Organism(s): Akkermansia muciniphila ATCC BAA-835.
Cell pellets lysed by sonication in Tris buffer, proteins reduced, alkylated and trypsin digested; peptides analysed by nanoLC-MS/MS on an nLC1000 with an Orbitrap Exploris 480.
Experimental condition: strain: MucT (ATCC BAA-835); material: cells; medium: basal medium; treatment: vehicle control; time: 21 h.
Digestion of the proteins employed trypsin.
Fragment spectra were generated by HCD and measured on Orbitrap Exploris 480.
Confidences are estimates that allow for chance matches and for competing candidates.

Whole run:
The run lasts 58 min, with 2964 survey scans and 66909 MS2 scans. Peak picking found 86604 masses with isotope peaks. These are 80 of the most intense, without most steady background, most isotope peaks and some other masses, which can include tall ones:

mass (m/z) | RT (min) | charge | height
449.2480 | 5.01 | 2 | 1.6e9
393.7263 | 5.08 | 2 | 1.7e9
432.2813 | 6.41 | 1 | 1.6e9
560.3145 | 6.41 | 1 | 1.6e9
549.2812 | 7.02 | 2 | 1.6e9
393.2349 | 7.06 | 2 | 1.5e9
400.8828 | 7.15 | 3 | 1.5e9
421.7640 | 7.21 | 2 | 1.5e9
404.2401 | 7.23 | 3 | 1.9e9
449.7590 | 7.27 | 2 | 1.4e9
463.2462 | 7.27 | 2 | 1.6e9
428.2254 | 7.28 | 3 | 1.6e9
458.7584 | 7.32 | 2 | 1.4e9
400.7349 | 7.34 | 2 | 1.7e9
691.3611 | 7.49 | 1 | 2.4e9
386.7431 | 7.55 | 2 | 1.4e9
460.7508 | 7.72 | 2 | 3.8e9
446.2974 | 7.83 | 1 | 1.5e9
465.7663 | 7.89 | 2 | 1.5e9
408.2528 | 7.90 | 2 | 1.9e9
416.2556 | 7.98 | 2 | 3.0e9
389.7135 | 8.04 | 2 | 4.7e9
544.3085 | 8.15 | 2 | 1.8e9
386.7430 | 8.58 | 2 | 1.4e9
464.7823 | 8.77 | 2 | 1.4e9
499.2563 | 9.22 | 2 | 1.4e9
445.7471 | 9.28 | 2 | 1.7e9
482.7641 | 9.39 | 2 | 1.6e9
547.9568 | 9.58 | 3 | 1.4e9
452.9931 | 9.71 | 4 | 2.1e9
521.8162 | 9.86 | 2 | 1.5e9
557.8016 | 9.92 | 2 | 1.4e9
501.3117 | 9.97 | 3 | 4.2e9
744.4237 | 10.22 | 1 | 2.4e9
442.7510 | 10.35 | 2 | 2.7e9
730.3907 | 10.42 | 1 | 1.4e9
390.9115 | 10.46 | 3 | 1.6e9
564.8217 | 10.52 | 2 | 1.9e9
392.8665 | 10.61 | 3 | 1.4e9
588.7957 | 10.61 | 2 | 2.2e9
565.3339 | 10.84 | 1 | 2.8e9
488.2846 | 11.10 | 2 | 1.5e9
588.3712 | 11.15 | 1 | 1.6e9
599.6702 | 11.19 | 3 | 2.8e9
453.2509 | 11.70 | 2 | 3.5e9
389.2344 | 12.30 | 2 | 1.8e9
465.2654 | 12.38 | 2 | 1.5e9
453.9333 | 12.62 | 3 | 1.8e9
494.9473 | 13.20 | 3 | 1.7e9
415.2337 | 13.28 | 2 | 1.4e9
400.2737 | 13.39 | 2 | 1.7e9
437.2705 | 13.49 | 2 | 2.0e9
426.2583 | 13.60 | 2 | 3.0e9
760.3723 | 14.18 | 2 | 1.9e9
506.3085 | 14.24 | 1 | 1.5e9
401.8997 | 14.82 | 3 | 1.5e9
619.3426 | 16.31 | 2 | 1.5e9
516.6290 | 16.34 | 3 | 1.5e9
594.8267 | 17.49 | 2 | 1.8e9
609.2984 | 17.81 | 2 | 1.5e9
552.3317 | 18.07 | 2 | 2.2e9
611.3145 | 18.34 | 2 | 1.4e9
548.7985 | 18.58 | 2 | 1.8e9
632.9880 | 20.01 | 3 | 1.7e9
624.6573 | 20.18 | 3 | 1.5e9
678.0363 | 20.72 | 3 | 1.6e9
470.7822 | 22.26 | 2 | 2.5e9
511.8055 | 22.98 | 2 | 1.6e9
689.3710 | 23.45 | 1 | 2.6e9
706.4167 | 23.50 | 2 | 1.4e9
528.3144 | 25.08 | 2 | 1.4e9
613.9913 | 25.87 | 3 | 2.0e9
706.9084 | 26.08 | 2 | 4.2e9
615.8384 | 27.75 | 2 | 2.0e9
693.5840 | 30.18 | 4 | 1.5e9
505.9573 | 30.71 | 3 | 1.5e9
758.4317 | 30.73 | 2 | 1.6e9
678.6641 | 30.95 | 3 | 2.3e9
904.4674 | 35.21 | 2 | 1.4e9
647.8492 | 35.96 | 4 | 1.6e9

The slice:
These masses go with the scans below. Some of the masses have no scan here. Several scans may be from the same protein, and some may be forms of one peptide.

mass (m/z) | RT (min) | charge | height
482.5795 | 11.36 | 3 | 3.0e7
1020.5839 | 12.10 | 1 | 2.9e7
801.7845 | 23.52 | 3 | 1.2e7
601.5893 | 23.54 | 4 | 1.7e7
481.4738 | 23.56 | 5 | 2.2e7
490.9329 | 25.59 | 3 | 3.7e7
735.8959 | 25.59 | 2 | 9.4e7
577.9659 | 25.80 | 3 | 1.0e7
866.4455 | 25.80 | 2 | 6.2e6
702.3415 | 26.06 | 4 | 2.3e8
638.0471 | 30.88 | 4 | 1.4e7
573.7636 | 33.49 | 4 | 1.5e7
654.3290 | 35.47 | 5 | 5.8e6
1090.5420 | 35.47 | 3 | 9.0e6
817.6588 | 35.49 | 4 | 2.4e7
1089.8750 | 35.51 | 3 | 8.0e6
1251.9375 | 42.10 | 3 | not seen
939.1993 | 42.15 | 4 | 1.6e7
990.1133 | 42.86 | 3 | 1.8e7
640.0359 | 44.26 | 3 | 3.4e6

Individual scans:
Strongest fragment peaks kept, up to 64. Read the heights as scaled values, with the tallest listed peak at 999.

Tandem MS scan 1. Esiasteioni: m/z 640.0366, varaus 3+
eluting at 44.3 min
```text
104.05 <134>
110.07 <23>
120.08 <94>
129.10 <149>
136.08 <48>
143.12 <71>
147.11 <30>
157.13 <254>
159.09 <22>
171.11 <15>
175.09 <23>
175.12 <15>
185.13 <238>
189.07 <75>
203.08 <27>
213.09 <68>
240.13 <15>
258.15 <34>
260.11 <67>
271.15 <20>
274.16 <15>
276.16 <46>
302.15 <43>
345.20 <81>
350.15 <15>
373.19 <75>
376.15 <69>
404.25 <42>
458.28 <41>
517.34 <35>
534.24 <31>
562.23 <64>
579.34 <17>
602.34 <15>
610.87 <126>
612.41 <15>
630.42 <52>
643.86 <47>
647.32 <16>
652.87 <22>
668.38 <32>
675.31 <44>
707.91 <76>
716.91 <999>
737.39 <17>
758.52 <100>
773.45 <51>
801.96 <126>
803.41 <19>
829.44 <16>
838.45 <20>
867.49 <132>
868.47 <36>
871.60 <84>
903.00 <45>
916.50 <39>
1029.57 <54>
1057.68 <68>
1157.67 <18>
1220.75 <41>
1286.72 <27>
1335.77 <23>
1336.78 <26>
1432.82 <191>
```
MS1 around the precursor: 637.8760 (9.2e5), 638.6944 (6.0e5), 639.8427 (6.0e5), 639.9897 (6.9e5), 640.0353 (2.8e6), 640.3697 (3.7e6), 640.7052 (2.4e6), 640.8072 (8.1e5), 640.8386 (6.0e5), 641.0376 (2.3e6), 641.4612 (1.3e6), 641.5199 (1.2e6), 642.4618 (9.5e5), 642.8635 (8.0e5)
Proposed peptide: LAMGIPDYWIKLLKEK
Reliability: 0.99
Source protein: 1,4-alpha-glucan branching enzyme (Amuc_1751, B2UML3)
What each peak is: 104.05 is imm(M) | 129.10 is y1-H2O | 136.08 is imm(Y) | 143.12 is GI-CO internal | 147.11 is y1 | 157.13 is a2 | 159.09 is imm(W) | 171.11 is GI internal | 175.09 is AM-CO internal | 185.13 is b2 | 189.07 is MG internal | 203.08 is AM internal | 213.09 is PD internal | 258.15 is y2-H2O | 260.11 is AMG internal | 276.16 is y2 | 302.15 is MGI internal | 345.20 is a4 | 350.15 is YW internal | 373.19 is b4 | 376.15 is PDY internal | 404.25 is y3 | 517.34 is y4 | 562.23 is PDYW internal | 602.34 is y15^3+ | 610.87 is y9^2+ | 612.41 is y5-H2O | 630.42 is y5 | 668.38 is y10^2+ | 707.91 is y11-H2O^2+ | 716.91 is y11^2+ | 758.52 is y6 | 773.45 is y12^2+ | 801.96 is y13^2+ | 803.41 is PDYWIK internal | 867.49 is y14^2+ | 871.60 is y7 | 903.00 is y15^2+ | 1057.68 is y8 | 1220.75 is y9 | 1335.77 is y10 | 1336.78 is y10 isotope | 1432.82 is y11

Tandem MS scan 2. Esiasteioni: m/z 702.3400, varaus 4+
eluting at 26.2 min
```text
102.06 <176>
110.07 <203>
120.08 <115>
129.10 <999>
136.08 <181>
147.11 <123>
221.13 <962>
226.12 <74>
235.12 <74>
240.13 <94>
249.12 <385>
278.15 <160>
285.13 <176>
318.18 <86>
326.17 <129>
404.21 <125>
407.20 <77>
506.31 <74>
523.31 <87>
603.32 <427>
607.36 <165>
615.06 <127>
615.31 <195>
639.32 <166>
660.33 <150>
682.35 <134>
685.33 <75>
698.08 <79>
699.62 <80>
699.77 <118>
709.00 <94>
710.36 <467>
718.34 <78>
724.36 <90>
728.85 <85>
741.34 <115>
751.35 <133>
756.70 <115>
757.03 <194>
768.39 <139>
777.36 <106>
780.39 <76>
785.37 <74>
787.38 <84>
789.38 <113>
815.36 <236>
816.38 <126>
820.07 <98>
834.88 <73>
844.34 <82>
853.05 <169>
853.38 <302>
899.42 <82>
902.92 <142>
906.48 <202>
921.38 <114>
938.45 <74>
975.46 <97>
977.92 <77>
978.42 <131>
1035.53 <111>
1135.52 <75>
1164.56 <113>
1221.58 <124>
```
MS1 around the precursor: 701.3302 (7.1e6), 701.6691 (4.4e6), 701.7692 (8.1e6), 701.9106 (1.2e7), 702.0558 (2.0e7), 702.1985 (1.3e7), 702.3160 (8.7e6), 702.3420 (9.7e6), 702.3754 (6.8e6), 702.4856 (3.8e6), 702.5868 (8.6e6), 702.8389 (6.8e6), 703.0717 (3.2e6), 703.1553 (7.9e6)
Proposed peptide: YGEPHVAYCESHDQALVGDKTLAFR
Reliability: 0.60
Next best: other, probability 0.40
Source protein: 1,4-alpha-glucan branching enzyme (Amuc_1751, B2UML3), if the peptide is right
What each peak is: 102.06 is imm(E) | 110.07 is imm(H) | 120.08 is imm(F) | 136.08 is imm(Y) | 506.31 is y4 | 607.36 is y5 | 615.06 is y22^4+ | 615.31 is y22^4+ isotope | 698.08 is prec-NH3^4+ | 787.38 is y21^3+ | 844.34 is b15^2+ | 899.42 is b8-H2O

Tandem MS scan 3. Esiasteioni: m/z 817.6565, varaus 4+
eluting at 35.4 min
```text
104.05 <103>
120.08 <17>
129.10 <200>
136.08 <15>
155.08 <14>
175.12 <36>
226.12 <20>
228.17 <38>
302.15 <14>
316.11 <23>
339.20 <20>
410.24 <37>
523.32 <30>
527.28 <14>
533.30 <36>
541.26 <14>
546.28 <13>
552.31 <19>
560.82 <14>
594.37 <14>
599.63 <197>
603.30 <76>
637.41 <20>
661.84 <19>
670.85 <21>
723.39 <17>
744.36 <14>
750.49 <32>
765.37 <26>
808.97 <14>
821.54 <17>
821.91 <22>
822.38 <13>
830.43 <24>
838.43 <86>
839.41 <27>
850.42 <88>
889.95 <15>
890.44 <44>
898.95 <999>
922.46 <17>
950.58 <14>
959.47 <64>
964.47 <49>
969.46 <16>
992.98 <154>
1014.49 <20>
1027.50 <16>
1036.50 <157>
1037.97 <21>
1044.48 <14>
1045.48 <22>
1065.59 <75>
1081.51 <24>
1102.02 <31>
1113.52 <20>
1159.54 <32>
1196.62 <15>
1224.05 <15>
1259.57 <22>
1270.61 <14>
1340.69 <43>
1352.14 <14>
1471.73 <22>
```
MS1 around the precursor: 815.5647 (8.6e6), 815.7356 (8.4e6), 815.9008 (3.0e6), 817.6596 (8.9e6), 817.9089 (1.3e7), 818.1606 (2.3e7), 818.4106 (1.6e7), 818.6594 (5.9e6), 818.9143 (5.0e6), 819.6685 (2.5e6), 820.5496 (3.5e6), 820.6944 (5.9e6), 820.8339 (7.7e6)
Proposed peptide: VKPGAIAIAEDMSGMPGLCRPVDEGGIGFSHR
Reliability: 0.98
Source protein: 1,4-alpha-glucan branching enzyme (Amuc_1751, B2UML3)
What each peak is: 104.05 is imm(M) | 120.08 is imm(F) | 155.08 is PG internal | 175.12 is y1 | 226.12 is PGA internal | 228.17 is b2 | 302.15 is y5^2+ | 316.11 is AED internal | 339.20 is PGAI internal | 410.24 is PGAIA internal | 523.32 is PGAIAI internal | 527.28 is PGLCR internal | 533.30 is b11^2+ | 546.28 is y4 | 599.63 is y17^3+ | 603.30 is y5 | 637.41 is b7 | 661.84 is b14-H2O^2+ | 670.85 is b14^2+ | 750.49 is b8 | 765.37 is y14^2+ | 821.91 is y15^2+ | 830.43 is y8 | 850.42 is y16^2+ | 889.95 is y17-H2O^2+ | 890.44 is y17-NH3^2+ | 898.95 is y17^2+ | 959.47 is y9 | 964.47 is y18^2+ | 992.98 is y19^2+ | 1027.50 is y20-H2O^2+ | 1036.50 is y20^2+ | 1065.59 is b11 | 1102.02 is y21^2+ | 1159.54 is y22^2+ | 1224.05 is y23^2+ | 1259.57 is y24^2+ | 1270.61 is y12 | 1340.69 is b14 | 1471.73 is b15

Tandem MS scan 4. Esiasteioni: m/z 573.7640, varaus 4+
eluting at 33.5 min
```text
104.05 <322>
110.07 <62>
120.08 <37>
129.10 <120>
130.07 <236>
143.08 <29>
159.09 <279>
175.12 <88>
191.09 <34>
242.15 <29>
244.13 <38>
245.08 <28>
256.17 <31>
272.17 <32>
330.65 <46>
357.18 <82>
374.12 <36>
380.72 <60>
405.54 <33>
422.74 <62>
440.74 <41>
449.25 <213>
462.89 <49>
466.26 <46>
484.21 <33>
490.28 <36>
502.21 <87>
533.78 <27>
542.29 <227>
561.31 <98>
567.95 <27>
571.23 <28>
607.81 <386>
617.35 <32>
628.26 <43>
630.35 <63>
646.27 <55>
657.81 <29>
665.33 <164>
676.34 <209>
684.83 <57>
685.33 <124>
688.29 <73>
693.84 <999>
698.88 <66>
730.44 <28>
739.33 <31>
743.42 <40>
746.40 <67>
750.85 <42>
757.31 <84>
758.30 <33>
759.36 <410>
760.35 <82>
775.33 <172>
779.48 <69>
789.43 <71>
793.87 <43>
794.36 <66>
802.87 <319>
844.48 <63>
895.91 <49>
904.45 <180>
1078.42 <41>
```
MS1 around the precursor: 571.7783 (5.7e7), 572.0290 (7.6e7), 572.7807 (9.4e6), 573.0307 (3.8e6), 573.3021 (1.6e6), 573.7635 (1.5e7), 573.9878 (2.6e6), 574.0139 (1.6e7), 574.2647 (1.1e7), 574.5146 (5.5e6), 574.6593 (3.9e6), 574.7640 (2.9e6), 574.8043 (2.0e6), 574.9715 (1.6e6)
Proposed peptide: KDEEWSMGDMWHTLTNRR
Reliability: 0.99
Source protein: 1,4-alpha-glucan branching enzyme (Amuc_1751, B2UML3)
What each peak is: 104.05 is imm(M) | 110.07 is imm(H) | 159.09 is imm(W) | 175.12 is y1 | 244.13 is b2 | 245.08 is DE internal | 374.12 is DEE internal | 380.72 is y6^2+ | 405.54 is y9^3+ | 440.74 is y7-NH3^2+ | 449.25 is y7^2+ | 462.89 is y11^3+ | 484.21 is b4-H2O | 502.21 is b4 | 533.78 is y8-NH3^2+ | 542.29 is y8^2+ | 607.81 is y9^2+ | 665.33 is y10^2+ | 684.83 is y11-H2O^2+ | 685.33 is y11-NH3^2+ | 688.29 is b5 | 693.84 is y11^2+ | 743.42 is y6-NH3 | 750.85 is y12-NH3^2+ | 757.31 is b6-H2O | 758.30 is b6-NH3 | 759.36 is y12^2+ | 775.33 is b6 | 793.87 is y13-H2O^2+ | 794.36 is y13-NH3^2+ | 802.87 is y13^2+ | 895.91 is y14^2+ | 1078.42 is b9
Likely also present: AGIDIDAFAPR [z=2] - 242.15 is b3 | 272.17 is y2 | 357.18 is b4 | 490.28 is y4 | 561.31 is y5 | 676.34 is y6 | 789.43 is y7 | 904.45 is y8

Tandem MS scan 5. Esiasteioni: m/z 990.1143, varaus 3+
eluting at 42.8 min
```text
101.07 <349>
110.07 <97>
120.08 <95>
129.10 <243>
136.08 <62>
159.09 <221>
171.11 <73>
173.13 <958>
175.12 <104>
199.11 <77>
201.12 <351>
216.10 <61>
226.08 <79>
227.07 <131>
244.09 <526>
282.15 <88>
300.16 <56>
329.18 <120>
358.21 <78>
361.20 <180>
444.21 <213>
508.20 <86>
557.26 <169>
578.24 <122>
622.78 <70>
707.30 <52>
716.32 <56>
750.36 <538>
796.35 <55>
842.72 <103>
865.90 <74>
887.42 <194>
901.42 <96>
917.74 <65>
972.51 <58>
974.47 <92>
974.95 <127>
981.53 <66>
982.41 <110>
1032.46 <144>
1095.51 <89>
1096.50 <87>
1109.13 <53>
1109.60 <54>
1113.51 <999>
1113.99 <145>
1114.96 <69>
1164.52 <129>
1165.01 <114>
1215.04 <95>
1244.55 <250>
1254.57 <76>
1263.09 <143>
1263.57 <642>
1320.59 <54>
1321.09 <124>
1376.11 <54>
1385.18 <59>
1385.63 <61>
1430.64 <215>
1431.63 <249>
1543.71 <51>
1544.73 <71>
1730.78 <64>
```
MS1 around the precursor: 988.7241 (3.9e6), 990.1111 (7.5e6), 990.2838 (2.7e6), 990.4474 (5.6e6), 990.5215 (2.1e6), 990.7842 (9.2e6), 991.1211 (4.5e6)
Proposed peptide: TVQDPTTYDFAGEIWMPEHPYEWR
Reliability: 0.90
Source protein: 1,4-alpha-glucan branching enzyme (Amuc_1751, B2UML3)
What each peak is: 101.07 is imm(Q) | 110.07 is imm(H) | 120.08 is imm(F) | 136.08 is imm(Y) | 159.09 is imm(W) | 171.11 is PT-CO internal | 173.13 is a2 | 175.12 is y1 | 199.11 is PT internal | 201.12 is b2 | 216.10 is QD-CO internal | 244.09 is QD internal | 282.15 is PTT-H2O internal | 300.16 is PTT internal | 329.18 is b3 | 361.20 is y2 | 444.21 is b4 | 557.26 is y8^2+ | 578.24 is PTTYD internal | 622.78 is y9^2+ | 707.30 is y10-NH3^2+ | 750.36 is y5 | 887.42 is y6 | 1095.51 is y8-H2O | 1113.51 is y8 | 1244.55 is y9 | 1376.11 is y22-NH3^2+ | 1430.64 is y10 | 1431.63 is y10 isotope | 1543.71 is y11

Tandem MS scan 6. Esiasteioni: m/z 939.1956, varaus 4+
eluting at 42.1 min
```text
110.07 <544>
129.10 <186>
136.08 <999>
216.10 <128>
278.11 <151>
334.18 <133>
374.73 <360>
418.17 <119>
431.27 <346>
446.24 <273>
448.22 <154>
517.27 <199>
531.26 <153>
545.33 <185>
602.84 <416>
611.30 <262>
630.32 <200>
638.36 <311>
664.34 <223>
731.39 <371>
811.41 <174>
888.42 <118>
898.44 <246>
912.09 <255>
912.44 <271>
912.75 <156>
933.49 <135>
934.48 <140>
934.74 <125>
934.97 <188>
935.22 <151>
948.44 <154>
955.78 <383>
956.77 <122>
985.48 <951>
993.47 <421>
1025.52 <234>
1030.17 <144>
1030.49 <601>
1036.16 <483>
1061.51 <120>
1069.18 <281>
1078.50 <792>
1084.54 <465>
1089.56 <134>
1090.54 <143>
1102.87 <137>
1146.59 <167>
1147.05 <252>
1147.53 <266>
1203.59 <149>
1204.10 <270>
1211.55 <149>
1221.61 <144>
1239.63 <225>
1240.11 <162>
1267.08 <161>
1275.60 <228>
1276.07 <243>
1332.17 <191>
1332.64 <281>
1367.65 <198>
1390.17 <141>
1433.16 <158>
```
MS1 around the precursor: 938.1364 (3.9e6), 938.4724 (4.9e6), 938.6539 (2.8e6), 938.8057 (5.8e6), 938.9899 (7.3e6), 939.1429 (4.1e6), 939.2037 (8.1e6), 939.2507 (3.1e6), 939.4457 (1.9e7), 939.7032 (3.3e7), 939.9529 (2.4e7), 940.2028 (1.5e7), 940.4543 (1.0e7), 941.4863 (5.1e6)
Proposed peptide: LGYNTVQLMAIQEHPYYGSFGYHVSSFFAPSSR
Reliability: 0.90
Source protein: 1,4-alpha-glucan branching enzyme (Amuc_1751, B2UML3)
What each peak is: 110.07 is imm(H) | 136.08 is imm(Y) | 216.10 is NT internal | 278.11 is YN internal | 334.18 is b3 | 446.24 is y4 | 448.22 is b4 | 517.27 is y5 | 531.26 is b5-H2O | 611.30 is y11^2+ | 630.32 is b6-H2O | 664.34 is y6 | 811.41 is y7 | 888.42 is y23^3+ | 898.44 is y8 | 912.09 is y24^3+ | 948.44 is y17^2+ | 955.78 is y25^3+ | 985.48 is y9 | 993.47 is y26^3+ | 1036.16 is y27^3+ | 1069.18 is y28^3+ | 1078.50 is y19^2+ | 1084.54 is y10 | 1102.87 is y29^3+ | 1203.59 is y11-H2O | 1211.55 is y21^2+ | 1221.61 is y11 | 1367.65 is y24^2+ | 1433.16 is y25^2+

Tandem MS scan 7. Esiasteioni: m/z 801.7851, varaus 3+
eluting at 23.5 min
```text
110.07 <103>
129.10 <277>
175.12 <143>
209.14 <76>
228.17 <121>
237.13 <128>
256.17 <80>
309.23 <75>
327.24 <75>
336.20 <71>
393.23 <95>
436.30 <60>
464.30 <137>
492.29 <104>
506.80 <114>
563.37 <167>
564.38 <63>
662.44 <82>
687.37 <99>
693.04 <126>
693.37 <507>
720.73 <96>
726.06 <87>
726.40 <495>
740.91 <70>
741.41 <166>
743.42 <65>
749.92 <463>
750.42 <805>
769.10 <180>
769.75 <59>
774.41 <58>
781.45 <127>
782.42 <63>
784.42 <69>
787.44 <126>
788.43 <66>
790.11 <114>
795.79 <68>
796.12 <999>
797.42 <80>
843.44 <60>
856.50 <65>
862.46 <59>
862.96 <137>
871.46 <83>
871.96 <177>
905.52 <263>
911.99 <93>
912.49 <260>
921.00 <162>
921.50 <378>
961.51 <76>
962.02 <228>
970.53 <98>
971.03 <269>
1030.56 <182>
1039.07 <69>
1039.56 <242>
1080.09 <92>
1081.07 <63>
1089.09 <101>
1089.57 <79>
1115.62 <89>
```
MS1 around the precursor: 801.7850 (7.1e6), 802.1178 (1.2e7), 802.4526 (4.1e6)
Proposed peptide: VKVHVVGADGTGRDRIPAWITR
Reliability: 0.90
Source protein: 1,4-alpha-glucan branching enzyme (Amuc_1751, B2UML3)
What each peak is: 110.07 is imm(H) | 175.12 is y1 | 209.14 is VH-CO internal | 228.17 is b2 | 237.13 is VH internal | 256.17 is VVG internal | 309.23 is b3-H2O | 327.24 is b3 | 336.20 is VHV internal | 393.23 is HVVG internal | 436.30 is a4 | 464.30 is b4 | 506.80 is y8^2+ | 563.37 is b5 | 662.44 is b6 | 687.37 is b14-H2O^2+ | 693.04 is y19^3+ | 726.06 is y20^3+ | 726.40 is y6-NH3 | 740.91 is y13-H2O^2+ | 741.41 is y13-NH3^2+ | 743.42 is y6 | 749.92 is y13^2+ | 750.42 is y13^2+ isotope | 795.79 is prec-H2O^3+ | 796.12 is prec-NH3^3+ | 856.50 is y7 | 862.46 is y16-H2O^2+ | 862.96 is y16-NH3^2+ | 871.46 is y16^2+ | 905.52 is b9 | 911.99 is y17-H2O^2+ | 912.49 is y17-NH3^2+ | 921.00 is y17^2+ | 961.51 is y18-H2O^2+ | 962.02 is y18-NH3^2+ | 970.53 is y18^2+ | 1030.56 is y19-NH3^2+ | 1039.07 is y19^2+ | 1080.09 is y20-NH3^2+

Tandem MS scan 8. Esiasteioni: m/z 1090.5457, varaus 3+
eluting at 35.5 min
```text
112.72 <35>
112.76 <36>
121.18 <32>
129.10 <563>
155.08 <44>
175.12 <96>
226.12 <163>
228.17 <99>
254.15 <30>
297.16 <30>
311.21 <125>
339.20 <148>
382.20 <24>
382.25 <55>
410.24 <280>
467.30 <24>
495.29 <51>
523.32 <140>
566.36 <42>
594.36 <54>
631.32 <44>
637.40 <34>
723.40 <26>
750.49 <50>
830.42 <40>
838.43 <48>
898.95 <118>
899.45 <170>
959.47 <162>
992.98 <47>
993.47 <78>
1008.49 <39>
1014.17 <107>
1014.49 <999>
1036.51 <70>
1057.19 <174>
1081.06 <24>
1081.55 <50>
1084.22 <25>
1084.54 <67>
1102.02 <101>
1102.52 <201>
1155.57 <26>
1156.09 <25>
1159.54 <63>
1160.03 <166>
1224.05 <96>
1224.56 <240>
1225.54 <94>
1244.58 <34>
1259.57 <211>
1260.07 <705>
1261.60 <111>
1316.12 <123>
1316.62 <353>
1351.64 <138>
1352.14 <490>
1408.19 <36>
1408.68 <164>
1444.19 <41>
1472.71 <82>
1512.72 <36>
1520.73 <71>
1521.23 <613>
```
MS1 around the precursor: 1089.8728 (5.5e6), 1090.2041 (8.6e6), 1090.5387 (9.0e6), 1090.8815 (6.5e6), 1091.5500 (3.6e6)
Proposed peptide: VKPGAIAIAEDMSGMPGLCRPVDEGGIGFSHR isolated at M+2
Reliability: 0.90
Source protein: 1,4-alpha-glucan branching enzyme (Amuc_1751, B2UML3)
What each peak is: 175.12 is y1 | 226.12 is PGA internal | 228.17 is b2 | 339.20 is PGAI internal | 382.25 is b4 | 410.24 is PGAIA internal | 523.32 is PGAIAI internal | 566.36 is b6 | 637.40 is b7 | 750.49 is b8 | 830.42 is y8 | 898.95 is y17^2+ | 899.45 is y17^2+ isotope | 959.47 is y9 | 992.98 is y19^2+ | 993.47 is y19^2+ isotope | 1036.51 is y20^2+ | 1084.22 is prec-NH3^3+ | 1084.54 is prec-NH3^3+ isotope | 1102.02 is y21^2+ | 1102.52 is y21^2+ isotope | 1155.57 is y11-H2O | 1159.54 is y22^2+ | 1160.03 is y22^2+ isotope | 1224.05 is y23^2+ | 1224.56 is y23^2+ isotope | 1259.57 is y24^2+ | 1260.07 is y24^2+ isotope | 1316.12 is y25^2+ | 1316.62 is y25^2+ isotope | 1351.64 is y26^2+ | 1352.14 is y26^2+ isotope | 1408.19 is y27^2+ | 1408.68 is y27^2+ isotope | 1512.72 is y14-NH3 | 1520.73 is y30^2+ | 1521.23 is y30^2+ isotope

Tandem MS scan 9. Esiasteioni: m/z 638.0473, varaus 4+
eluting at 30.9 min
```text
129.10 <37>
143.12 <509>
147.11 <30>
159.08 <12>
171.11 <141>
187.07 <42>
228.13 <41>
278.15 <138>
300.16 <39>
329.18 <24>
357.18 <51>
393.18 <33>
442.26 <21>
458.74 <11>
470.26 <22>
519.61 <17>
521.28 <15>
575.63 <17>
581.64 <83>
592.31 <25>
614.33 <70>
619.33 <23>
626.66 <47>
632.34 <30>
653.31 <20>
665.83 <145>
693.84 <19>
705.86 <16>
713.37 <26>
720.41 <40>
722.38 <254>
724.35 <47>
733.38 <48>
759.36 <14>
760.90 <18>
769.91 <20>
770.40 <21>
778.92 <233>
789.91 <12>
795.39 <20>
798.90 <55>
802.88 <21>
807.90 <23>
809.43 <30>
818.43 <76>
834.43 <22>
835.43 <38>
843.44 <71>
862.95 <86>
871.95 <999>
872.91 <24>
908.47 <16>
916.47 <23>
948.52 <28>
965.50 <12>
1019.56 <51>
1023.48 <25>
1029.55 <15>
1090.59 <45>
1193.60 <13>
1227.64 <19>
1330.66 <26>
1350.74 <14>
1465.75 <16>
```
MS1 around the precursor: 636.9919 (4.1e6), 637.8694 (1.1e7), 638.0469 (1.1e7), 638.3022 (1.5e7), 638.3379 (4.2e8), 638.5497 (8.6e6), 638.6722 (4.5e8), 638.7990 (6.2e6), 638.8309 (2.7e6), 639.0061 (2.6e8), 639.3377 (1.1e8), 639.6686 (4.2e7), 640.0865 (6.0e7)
Against scan 4, the neutral mass is about 257.13 Da heavier. The peaks in common include scan 4's y11^2+ and y13^2+. Moved by the same mass: that scan's b4 to 759.36 (b6 here).
Proposed peptide: EKKDEEWSMGDMWHTLTNRR
Reliability: 0.60
Next best: other, probability 0.40
Source protein: 1,4-alpha-glucan branching enzyme (Amuc_1751, B2UML3), if the peptide is right
What each peak is: 693.84 is y11^2+ | 759.36 is b6 | 802.88 is y13^2+
Likely also present: GIGEILCHAAIDKAKDMK [z=3] - 147.11 is y1 | 171.11 is b2 | 228.13 is b3 | 278.15 is y2 | 357.18 is b4 | 393.18 is y3 | 470.26 is b5 | 521.28 is y4 | 592.31 is y5 | 720.41 is y6 | 835.43 is y7 | 948.52 is y8 | 1019.56 is y9 | 1090.59 is y10 | 1193.60 is b12 | 1330.66 is y12

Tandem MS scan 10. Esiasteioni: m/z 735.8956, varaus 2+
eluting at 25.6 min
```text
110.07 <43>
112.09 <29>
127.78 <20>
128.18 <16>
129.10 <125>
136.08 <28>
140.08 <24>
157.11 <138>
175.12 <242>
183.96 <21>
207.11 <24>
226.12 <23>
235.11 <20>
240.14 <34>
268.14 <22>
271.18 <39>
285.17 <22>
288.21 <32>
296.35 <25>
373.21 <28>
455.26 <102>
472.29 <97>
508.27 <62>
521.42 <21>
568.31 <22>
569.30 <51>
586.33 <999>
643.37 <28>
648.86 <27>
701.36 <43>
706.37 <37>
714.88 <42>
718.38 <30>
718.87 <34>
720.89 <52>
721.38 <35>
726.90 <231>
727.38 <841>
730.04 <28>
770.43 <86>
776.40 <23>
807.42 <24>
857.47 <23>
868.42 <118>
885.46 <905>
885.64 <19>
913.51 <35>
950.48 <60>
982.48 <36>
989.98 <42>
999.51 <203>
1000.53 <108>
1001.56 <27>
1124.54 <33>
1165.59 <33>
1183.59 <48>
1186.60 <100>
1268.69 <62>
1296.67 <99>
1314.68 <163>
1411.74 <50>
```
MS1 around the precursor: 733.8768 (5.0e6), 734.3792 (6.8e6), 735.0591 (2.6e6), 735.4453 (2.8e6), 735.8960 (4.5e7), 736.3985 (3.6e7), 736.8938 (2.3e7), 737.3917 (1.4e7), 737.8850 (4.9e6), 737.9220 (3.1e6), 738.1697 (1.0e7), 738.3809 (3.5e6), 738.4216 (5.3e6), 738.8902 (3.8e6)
Proposed peptide: RQWSLVDNPSLR
Reliability: 0.99
Source protein: 1,4-alpha-glucan branching enzyme (Amuc_1751, B2UML3)
What each peak is: 112.09 is imm(R-NH3) | 157.11 is y1-H2O | 175.12 is y1 | 268.14 is b2-NH3 | 271.18 is y2-NH3 | 285.17 is b2 | 288.21 is y2 | 455.26 is y4-NH3 | 472.29 is y4 | 569.30 is y5-NH3 | 586.33 is y5 | 701.36 is y6 | 726.90 is prec-H2O^2+ | 727.38 is prec-NH3^2+ | 770.43 is b6 | 857.47 is a7 | 868.42 is b7-NH3 | 885.46 is b7 | 913.51 is y8 | 982.48 is b8-NH3 | 999.51 is b8 | 1000.53 is y9 | 1165.59 is b10-H2O | 1183.59 is b10 | 1296.67 is b11 | 1314.68 is y11

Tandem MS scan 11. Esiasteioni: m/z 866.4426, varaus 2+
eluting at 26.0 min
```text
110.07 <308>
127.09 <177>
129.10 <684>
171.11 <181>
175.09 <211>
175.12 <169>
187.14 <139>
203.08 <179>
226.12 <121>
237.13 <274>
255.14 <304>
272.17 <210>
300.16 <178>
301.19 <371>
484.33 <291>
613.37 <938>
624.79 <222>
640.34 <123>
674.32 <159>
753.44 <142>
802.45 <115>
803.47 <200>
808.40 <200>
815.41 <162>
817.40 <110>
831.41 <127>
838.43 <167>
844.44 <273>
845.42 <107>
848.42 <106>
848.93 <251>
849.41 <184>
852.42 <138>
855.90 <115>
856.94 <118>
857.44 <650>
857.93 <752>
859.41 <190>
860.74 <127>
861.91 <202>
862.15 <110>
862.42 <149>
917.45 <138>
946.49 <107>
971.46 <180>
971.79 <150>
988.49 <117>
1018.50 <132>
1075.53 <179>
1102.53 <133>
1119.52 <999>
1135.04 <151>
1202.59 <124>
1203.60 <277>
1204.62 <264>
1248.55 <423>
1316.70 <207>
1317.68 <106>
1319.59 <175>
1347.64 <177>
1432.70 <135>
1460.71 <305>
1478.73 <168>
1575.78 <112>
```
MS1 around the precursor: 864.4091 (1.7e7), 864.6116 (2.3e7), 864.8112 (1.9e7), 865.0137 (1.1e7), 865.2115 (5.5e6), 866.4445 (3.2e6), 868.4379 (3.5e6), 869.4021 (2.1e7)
Proposed peptide: VHTYREFADEVLPR
Reliability: 0.99
Source protein: 1,4-alpha-glucan branching enzyme (Amuc_1751, B2UML3)
What each peak is: 110.07 is imm(H) | 175.12 is y1 | 237.13 is b2 | 255.14 is y2-NH3 | 272.17 is y2 | 484.33 is y4 | 613.37 is y5 | 624.79 is b10^2+ | 674.32 is b11^2+ | 808.40 is y13-NH3^2+ | 857.44 is prec-H2O^2+ | 857.93 is prec-NH3^2+ | 946.49 is y8 | 1075.53 is y9 | 1119.52 is b9 | 1248.55 is b10 | 1347.64 is b11 | 1460.71 is b12 | 1478.73 is y12-NH3

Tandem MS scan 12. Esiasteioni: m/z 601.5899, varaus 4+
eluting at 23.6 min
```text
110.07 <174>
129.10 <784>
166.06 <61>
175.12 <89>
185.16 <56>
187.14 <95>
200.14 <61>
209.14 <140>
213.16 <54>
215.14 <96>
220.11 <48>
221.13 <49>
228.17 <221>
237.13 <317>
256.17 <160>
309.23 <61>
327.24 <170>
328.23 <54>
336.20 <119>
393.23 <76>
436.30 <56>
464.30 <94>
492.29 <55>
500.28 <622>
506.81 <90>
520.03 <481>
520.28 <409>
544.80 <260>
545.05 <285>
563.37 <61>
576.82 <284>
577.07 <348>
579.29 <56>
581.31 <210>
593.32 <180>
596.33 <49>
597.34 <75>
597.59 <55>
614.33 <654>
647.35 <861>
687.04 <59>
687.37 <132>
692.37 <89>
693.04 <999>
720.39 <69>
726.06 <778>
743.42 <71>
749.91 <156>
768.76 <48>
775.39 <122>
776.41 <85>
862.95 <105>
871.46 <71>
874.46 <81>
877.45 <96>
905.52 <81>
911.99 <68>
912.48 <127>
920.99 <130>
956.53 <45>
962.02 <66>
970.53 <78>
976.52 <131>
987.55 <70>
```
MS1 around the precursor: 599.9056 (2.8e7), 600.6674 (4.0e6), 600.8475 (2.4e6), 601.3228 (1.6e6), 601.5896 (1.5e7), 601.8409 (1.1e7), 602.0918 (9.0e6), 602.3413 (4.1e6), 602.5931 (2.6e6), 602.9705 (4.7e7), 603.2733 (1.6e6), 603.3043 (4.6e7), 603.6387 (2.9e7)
Same neutral mass as scan 7, at another charge and at about the same time. Shared peaks include scan 7's y6, y8^2+, y13^2+, y16^2+, y17^2+, y18^2+, y19^3+ and y20^3+.
Proposed peptide: VKVHVVGADGTGRDRIPAWITR
Reliability: 0.90
Source protein: 1,4-alpha-glucan branching enzyme (Amuc_1751, B2UML3)
What each peak is: 110.07 is imm(H) | 175.12 is y1 | 187.14 is IT-CO internal | 209.14 is VH-CO internal | 215.14 is IT internal | 228.17 is b2 | 237.13 is VH internal | 256.17 is VVG internal | 309.23 is b3-H2O | 327.24 is b3 | 336.20 is VHV internal | 393.23 is HVVG internal | 436.30 is a4 | 464.30 is b4 | 500.28 is y13^3+ | 506.81 is y8^2+ | 520.03 is y19^4+ | 520.28 is y19^4+ isotope | 544.80 is y20^4+ | 545.05 is y20^4+ isotope | 563.37 is b5 | 576.82 is y21^4+ | 577.07 is y21^4+ isotope | 581.31 is y16^3+ | 597.34 is prec-NH3^4+ | 597.59 is prec-NH3^4+ isotope | 614.33 is y17^3+ | 647.35 is y18^3+ | 687.37 is b14-H2O^2+ | 693.04 is y19^3+ | 726.06 is y20^3+ | 743.42 is y6 | 749.91 is y13^2+ | 768.76 is y21^3+ | 862.95 is y16-NH3^2+ | 871.46 is y16^2+ | 905.52 is b9 | 911.99 is y17-H2O^2+ | 912.48 is y17-NH3^2+ | 920.99 is y17^2+ | 962.02 is y18-NH3^2+ | 970.53 is y18^2+

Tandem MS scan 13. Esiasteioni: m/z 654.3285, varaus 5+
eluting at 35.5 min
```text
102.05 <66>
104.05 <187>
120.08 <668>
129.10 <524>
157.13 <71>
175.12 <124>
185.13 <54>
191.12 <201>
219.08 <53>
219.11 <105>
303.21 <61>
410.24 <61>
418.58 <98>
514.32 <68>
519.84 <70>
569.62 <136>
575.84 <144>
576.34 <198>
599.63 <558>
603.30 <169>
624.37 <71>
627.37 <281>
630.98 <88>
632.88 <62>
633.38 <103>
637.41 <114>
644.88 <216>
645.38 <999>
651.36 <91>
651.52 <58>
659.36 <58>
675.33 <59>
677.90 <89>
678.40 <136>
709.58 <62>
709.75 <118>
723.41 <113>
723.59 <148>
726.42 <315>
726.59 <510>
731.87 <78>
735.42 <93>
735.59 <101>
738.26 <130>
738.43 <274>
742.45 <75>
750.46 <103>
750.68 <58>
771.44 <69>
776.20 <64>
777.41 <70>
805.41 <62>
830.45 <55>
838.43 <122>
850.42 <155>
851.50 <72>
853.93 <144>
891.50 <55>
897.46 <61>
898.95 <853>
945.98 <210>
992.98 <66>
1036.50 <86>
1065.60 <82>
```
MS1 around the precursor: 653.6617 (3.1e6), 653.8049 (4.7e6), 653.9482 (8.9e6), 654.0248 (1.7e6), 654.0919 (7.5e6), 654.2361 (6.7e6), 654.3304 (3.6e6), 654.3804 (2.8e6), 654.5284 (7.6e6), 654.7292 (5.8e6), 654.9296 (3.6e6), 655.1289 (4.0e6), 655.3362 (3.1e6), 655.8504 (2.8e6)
Same neutral mass as scan 3, at another charge and at about the same time. Recurring here: that scan's b11, y1, y5, y16^2+, y17^2+, y17^3+, y19^2+ and y20^2+.
Proposed peptide: VKPGAIAIAEDMSGMPGLCRPVDEGGIGFSHR
Reliability: 0.90
Source protein: 1,4-alpha-glucan branching enzyme (Amuc_1751, B2UML3)
What each peak is: 102.05 is imm(E) | 104.05 is imm(M) | 120.08 is imm(F) | 175.12 is y1 | 410.24 is PGAIA internal | 599.63 is y17^3+ | 603.30 is y5 | 637.41 is b7 | 850.42 is y16^2+ | 898.95 is y17^2+ | 992.98 is y19^2+ | 1036.50 is y20^2+ | 1065.60 is b11

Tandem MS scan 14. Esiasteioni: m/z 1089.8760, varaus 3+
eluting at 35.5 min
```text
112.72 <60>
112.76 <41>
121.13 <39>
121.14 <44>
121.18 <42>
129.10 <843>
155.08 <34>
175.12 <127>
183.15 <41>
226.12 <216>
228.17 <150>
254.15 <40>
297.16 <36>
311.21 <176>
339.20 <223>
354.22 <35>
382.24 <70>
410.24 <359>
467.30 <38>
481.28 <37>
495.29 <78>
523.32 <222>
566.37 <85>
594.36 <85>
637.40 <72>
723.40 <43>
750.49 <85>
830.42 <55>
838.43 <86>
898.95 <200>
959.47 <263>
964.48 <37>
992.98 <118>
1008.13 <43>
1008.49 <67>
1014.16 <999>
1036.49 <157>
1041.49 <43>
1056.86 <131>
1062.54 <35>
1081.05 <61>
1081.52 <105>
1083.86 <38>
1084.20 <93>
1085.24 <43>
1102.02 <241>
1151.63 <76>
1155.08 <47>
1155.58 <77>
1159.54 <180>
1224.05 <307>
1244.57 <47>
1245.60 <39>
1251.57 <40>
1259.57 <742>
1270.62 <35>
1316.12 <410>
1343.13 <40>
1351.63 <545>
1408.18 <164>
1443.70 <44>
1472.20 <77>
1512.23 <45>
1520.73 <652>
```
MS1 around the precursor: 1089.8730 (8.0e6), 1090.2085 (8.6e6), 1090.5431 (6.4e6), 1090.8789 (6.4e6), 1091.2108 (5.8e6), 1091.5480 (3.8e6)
Same neutral mass as scan 13, at another charge and at about the same time. Shared peaks include scan 13's b7, y1, y17^2+, y19^2+ and y20^2+.
Proposed peptide: VKPGAIAIAEDMSGMPGLCRPVDEGGIGFSHR
Reliability: 0.99
Source protein: 1,4-alpha-glucan branching enzyme (Amuc_1751, B2UML3)
What each peak is: 155.08 is PG internal | 175.12 is y1 | 226.12 is PGA internal | 228.17 is b2 | 339.20 is PGAI internal | 354.22 is KPGA internal | 382.24 is b4 | 410.24 is PGAIA internal | 523.32 is PGAIAI internal | 566.37 is b6 | 637.40 is b7 | 750.49 is b8 | 830.42 is y8 | 898.95 is y17^2+ | 959.47 is y9 | 964.48 is y18^2+ | 992.98 is y19^2+ | 1014.16 is y30^3+ | 1036.49 is y20^2+ | 1056.86 is y31^3+ | 1083.86 is prec-H2O^3+ | 1084.20 is prec-NH3^3+ | 1102.02 is y21^2+ | 1155.08 is b23^2+ | 1155.58 is b23^2+ isotope | 1159.54 is y22^2+ | 1224.05 is y23^2+ | 1259.57 is y24^2+ | 1270.62 is y12 | 1316.12 is y25^2+ | 1343.13 is y26-NH3^2+ | 1351.63 is y26^2+ | 1408.18 is y27^2+ | 1443.70 is y28^2+ | 1472.20 is y29^2+ | 1512.23 is y30-NH3^2+ | 1520.73 is y30^2+

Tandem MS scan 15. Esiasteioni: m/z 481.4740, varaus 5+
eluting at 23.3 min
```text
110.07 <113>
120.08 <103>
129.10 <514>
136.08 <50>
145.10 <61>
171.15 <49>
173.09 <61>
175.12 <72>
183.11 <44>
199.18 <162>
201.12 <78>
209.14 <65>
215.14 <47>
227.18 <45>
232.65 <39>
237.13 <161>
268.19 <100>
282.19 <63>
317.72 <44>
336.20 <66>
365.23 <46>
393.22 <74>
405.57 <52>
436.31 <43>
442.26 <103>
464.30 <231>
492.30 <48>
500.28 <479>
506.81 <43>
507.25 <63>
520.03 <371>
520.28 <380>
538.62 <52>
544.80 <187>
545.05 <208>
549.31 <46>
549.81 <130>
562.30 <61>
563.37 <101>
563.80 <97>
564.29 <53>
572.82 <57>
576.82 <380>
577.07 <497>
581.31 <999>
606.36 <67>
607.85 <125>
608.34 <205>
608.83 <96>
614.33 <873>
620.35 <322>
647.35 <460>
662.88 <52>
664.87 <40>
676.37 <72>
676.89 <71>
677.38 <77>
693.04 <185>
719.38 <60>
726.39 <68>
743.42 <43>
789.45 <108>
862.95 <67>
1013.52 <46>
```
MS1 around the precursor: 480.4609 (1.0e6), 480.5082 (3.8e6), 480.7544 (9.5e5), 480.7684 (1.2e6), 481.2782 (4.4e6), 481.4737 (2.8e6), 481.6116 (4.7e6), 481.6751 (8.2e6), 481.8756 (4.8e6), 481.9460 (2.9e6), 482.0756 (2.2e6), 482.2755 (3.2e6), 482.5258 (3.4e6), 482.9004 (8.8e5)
The same neutral mass as scan 7, at another charge and at about the same time. The peaks in common include that scan's b4, b5, y1, y6, y8^2+ and y19^3+.
Proposed peptide: VKVHVVGADGTGRDRIPAWITR
Reliability: 0.90
Source protein: 1,4-alpha-glucan branching enzyme (Amuc_1751, B2UML3)
What each peak is: 110.07 is imm(H) | 175.12 is y1 | 209.14 is VH-CO internal | 215.14 is IT internal | 232.65 is b4^2+ | 237.13 is VH internal | 282.19 is b5^2+ | 336.20 is VHV internal | 365.23 is KVH internal | 393.22 is HVVG internal | 464.30 is b4 | 500.28 is y13^3+ | 506.81 is y8^2+ | 538.62 is y14^3+ | 562.30 is y15^3+ | 563.37 is b5 | 581.31 is y16^3+ | 614.33 is y17^3+ | 647.35 is y18^3+ | 693.04 is y19^3+ | 726.39 is y6-NH3 | 743.42 is y6 | 862.95 is y16-NH3^2+

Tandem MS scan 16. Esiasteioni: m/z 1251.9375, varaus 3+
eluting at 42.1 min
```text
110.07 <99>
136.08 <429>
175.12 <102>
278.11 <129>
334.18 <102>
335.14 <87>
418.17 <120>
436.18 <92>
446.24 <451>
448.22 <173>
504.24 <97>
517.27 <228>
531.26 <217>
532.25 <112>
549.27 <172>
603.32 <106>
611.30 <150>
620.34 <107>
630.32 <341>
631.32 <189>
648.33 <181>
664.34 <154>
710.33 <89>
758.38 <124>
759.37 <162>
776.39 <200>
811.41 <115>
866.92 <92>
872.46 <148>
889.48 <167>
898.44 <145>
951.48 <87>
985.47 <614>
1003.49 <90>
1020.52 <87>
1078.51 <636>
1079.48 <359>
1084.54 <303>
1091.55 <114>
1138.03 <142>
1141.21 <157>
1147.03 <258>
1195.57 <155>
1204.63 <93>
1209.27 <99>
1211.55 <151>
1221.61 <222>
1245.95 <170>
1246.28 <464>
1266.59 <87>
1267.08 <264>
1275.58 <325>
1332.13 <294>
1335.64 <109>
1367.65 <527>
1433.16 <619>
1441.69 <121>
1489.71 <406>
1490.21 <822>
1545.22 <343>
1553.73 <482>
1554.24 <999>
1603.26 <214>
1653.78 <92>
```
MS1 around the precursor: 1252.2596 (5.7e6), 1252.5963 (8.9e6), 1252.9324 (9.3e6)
Same neutral mass as scan 6, at another charge and at about the same time. Shared peaks include scan 6's y9, y10, y11, y11^2+, y19^2+, y21^2+, y24^2+ and y25^2+.
Proposed peptide: LGYNTVQLMAIQEHPYYGSFGYHVSSFFAPSSR
Reliability: 0.99
Source protein: 1,4-alpha-glucan branching enzyme (Amuc_1751, B2UML3)
What each peak is: 110.07 is imm(H) | 136.08 is imm(Y) | 175.12 is y1 | 278.11 is YN internal | 334.18 is b3 | 335.14 is GYN internal | 436.18 is GYNT internal | 446.24 is y4 | 448.22 is b4 | 517.27 is y5 | 531.26 is b5-H2O | 532.25 is b5-NH3 | 549.27 is b5 | 611.30 is y11^2+ | 620.34 is a6 | 630.32 is b6-H2O | 631.32 is b6-NH3 | 648.33 is b6 | 664.34 is y6 | 758.38 is b7-H2O | 759.37 is b7-NH3 | 776.39 is b7 | 811.41 is y7 | 866.92 is y16^2+ | 872.46 is b8-NH3 | 889.48 is b8 | 898.44 is y8 | 985.47 is y9 | 1003.49 is b9-NH3 | 1020.52 is b9 | 1078.51 is y19^2+ | 1084.54 is y10 | 1091.55 is b10 | 1138.03 is y20-H2O^2+ | 1147.03 is y20^2+ | 1204.63 is b11 | 1211.55 is y21^2+ | 1221.61 is y11 | 1246.28 is prec-NH3^3+ | 1266.59 is y22-H2O^2+ | 1267.08 is b22^2+ | 1275.58 is y22^2+ | 1332.13 is y23^2+ | 1335.64 is b23^2+ | 1367.65 is y24^2+ | 1433.16 is y25^2+ | 1441.69 is y13 | 1489.71 is y26^2+ | 1490.21 is y26^2+ isotope | 1545.22 is y27-NH3^2+ | 1553.73 is y27^2+ | 1554.24 is y27^2+ isotope | 1603.26 is y28^2+ | 1653.78 is y29^2+

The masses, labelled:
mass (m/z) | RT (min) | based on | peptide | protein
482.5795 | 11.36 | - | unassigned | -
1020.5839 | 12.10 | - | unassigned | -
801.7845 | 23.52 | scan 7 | VKVHVVGADGTGRDRIPAWITR | 1,4-alpha-glucan branching enzyme (B2UML3)
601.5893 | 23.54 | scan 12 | VKVHVVGADGTGRDRIPAWITR | 1,4-alpha-glucan branching enzyme (B2UML3)
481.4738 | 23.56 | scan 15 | VKVHVVGADGTGRDRIPAWITR | 1,4-alpha-glucan branching enzyme (B2UML3)
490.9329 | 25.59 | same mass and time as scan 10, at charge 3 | RQWSLVDNPSLR | 1,4-alpha-glucan branching enzyme (B2UML3)
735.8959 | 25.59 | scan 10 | RQWSLVDNPSLR | 1,4-alpha-glucan branching enzyme (B2UML3)
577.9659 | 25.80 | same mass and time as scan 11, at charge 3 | VHTYREFADEVLPR | 1,4-alpha-glucan branching enzyme (B2UML3)
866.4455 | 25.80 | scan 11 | VHTYREFADEVLPR | 1,4-alpha-glucan branching enzyme (B2UML3)
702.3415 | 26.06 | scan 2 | YGEPHVAYCESHDQALVGDKTLAFR (uncertain) | 1,4-alpha-glucan branching enzyme (B2UML3), if the peptide is right
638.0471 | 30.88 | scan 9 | EKKDEEWSMGDMWHTLTNRR (uncertain) | 1,4-alpha-glucan branching enzyme (B2UML3), if the peptide is right
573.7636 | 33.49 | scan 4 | KDEEWSMGDMWHTLTNRR | 1,4-alpha-glucan branching enzyme (B2UML3)
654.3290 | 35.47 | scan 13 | VKPGAIAIAEDMSGMPGLCRPVDEGGIGFSHR | 1,4-alpha-glucan branching enzyme (B2UML3)
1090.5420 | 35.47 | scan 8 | VKPGAIAIAEDMSGMPGLCRPVDEGGIGFSHR isolated at M+2 | 1,4-alpha-glucan branching enzyme (B2UML3)
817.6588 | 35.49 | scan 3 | VKPGAIAIAEDMSGMPGLCRPVDEGGIGFSHR | 1,4-alpha-glucan branching enzyme (B2UML3)
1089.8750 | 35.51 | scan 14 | VKPGAIAIAEDMSGMPGLCRPVDEGGIGFSHR | 1,4-alpha-glucan branching enzyme (B2UML3)
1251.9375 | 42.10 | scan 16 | LGYNTVQLMAIQEHPYYGSFGYHVSSFFAPSSR | 1,4-alpha-glucan branching enzyme (B2UML3)
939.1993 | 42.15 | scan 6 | LGYNTVQLMAIQEHPYYGSFGYHVSSFFAPSSR | 1,4-alpha-glucan branching enzyme (B2UML3)
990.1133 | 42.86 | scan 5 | TVQDPTTYDFAGEIWMPEHPYEWR | 1,4-alpha-glucan branching enzyme (B2UML3)
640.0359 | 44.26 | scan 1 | LAMGIPDYWIKLLKEK | 1,4-alpha-glucan branching enzyme (B2UML3)

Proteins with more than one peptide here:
- Scans 1, 3, 4, 5, 6, 7, 8, 10, 11, 12, 13, 14, 15 and 16: 8 peptides of 1,4-alpha-glucan branching enzyme (Amuc_1751, B2UML3). These scans cover residues 116-161, 189-202, 206-238, 377-442 and 538-549 of its 678 residues. Scans 2 and 9 may belong here too.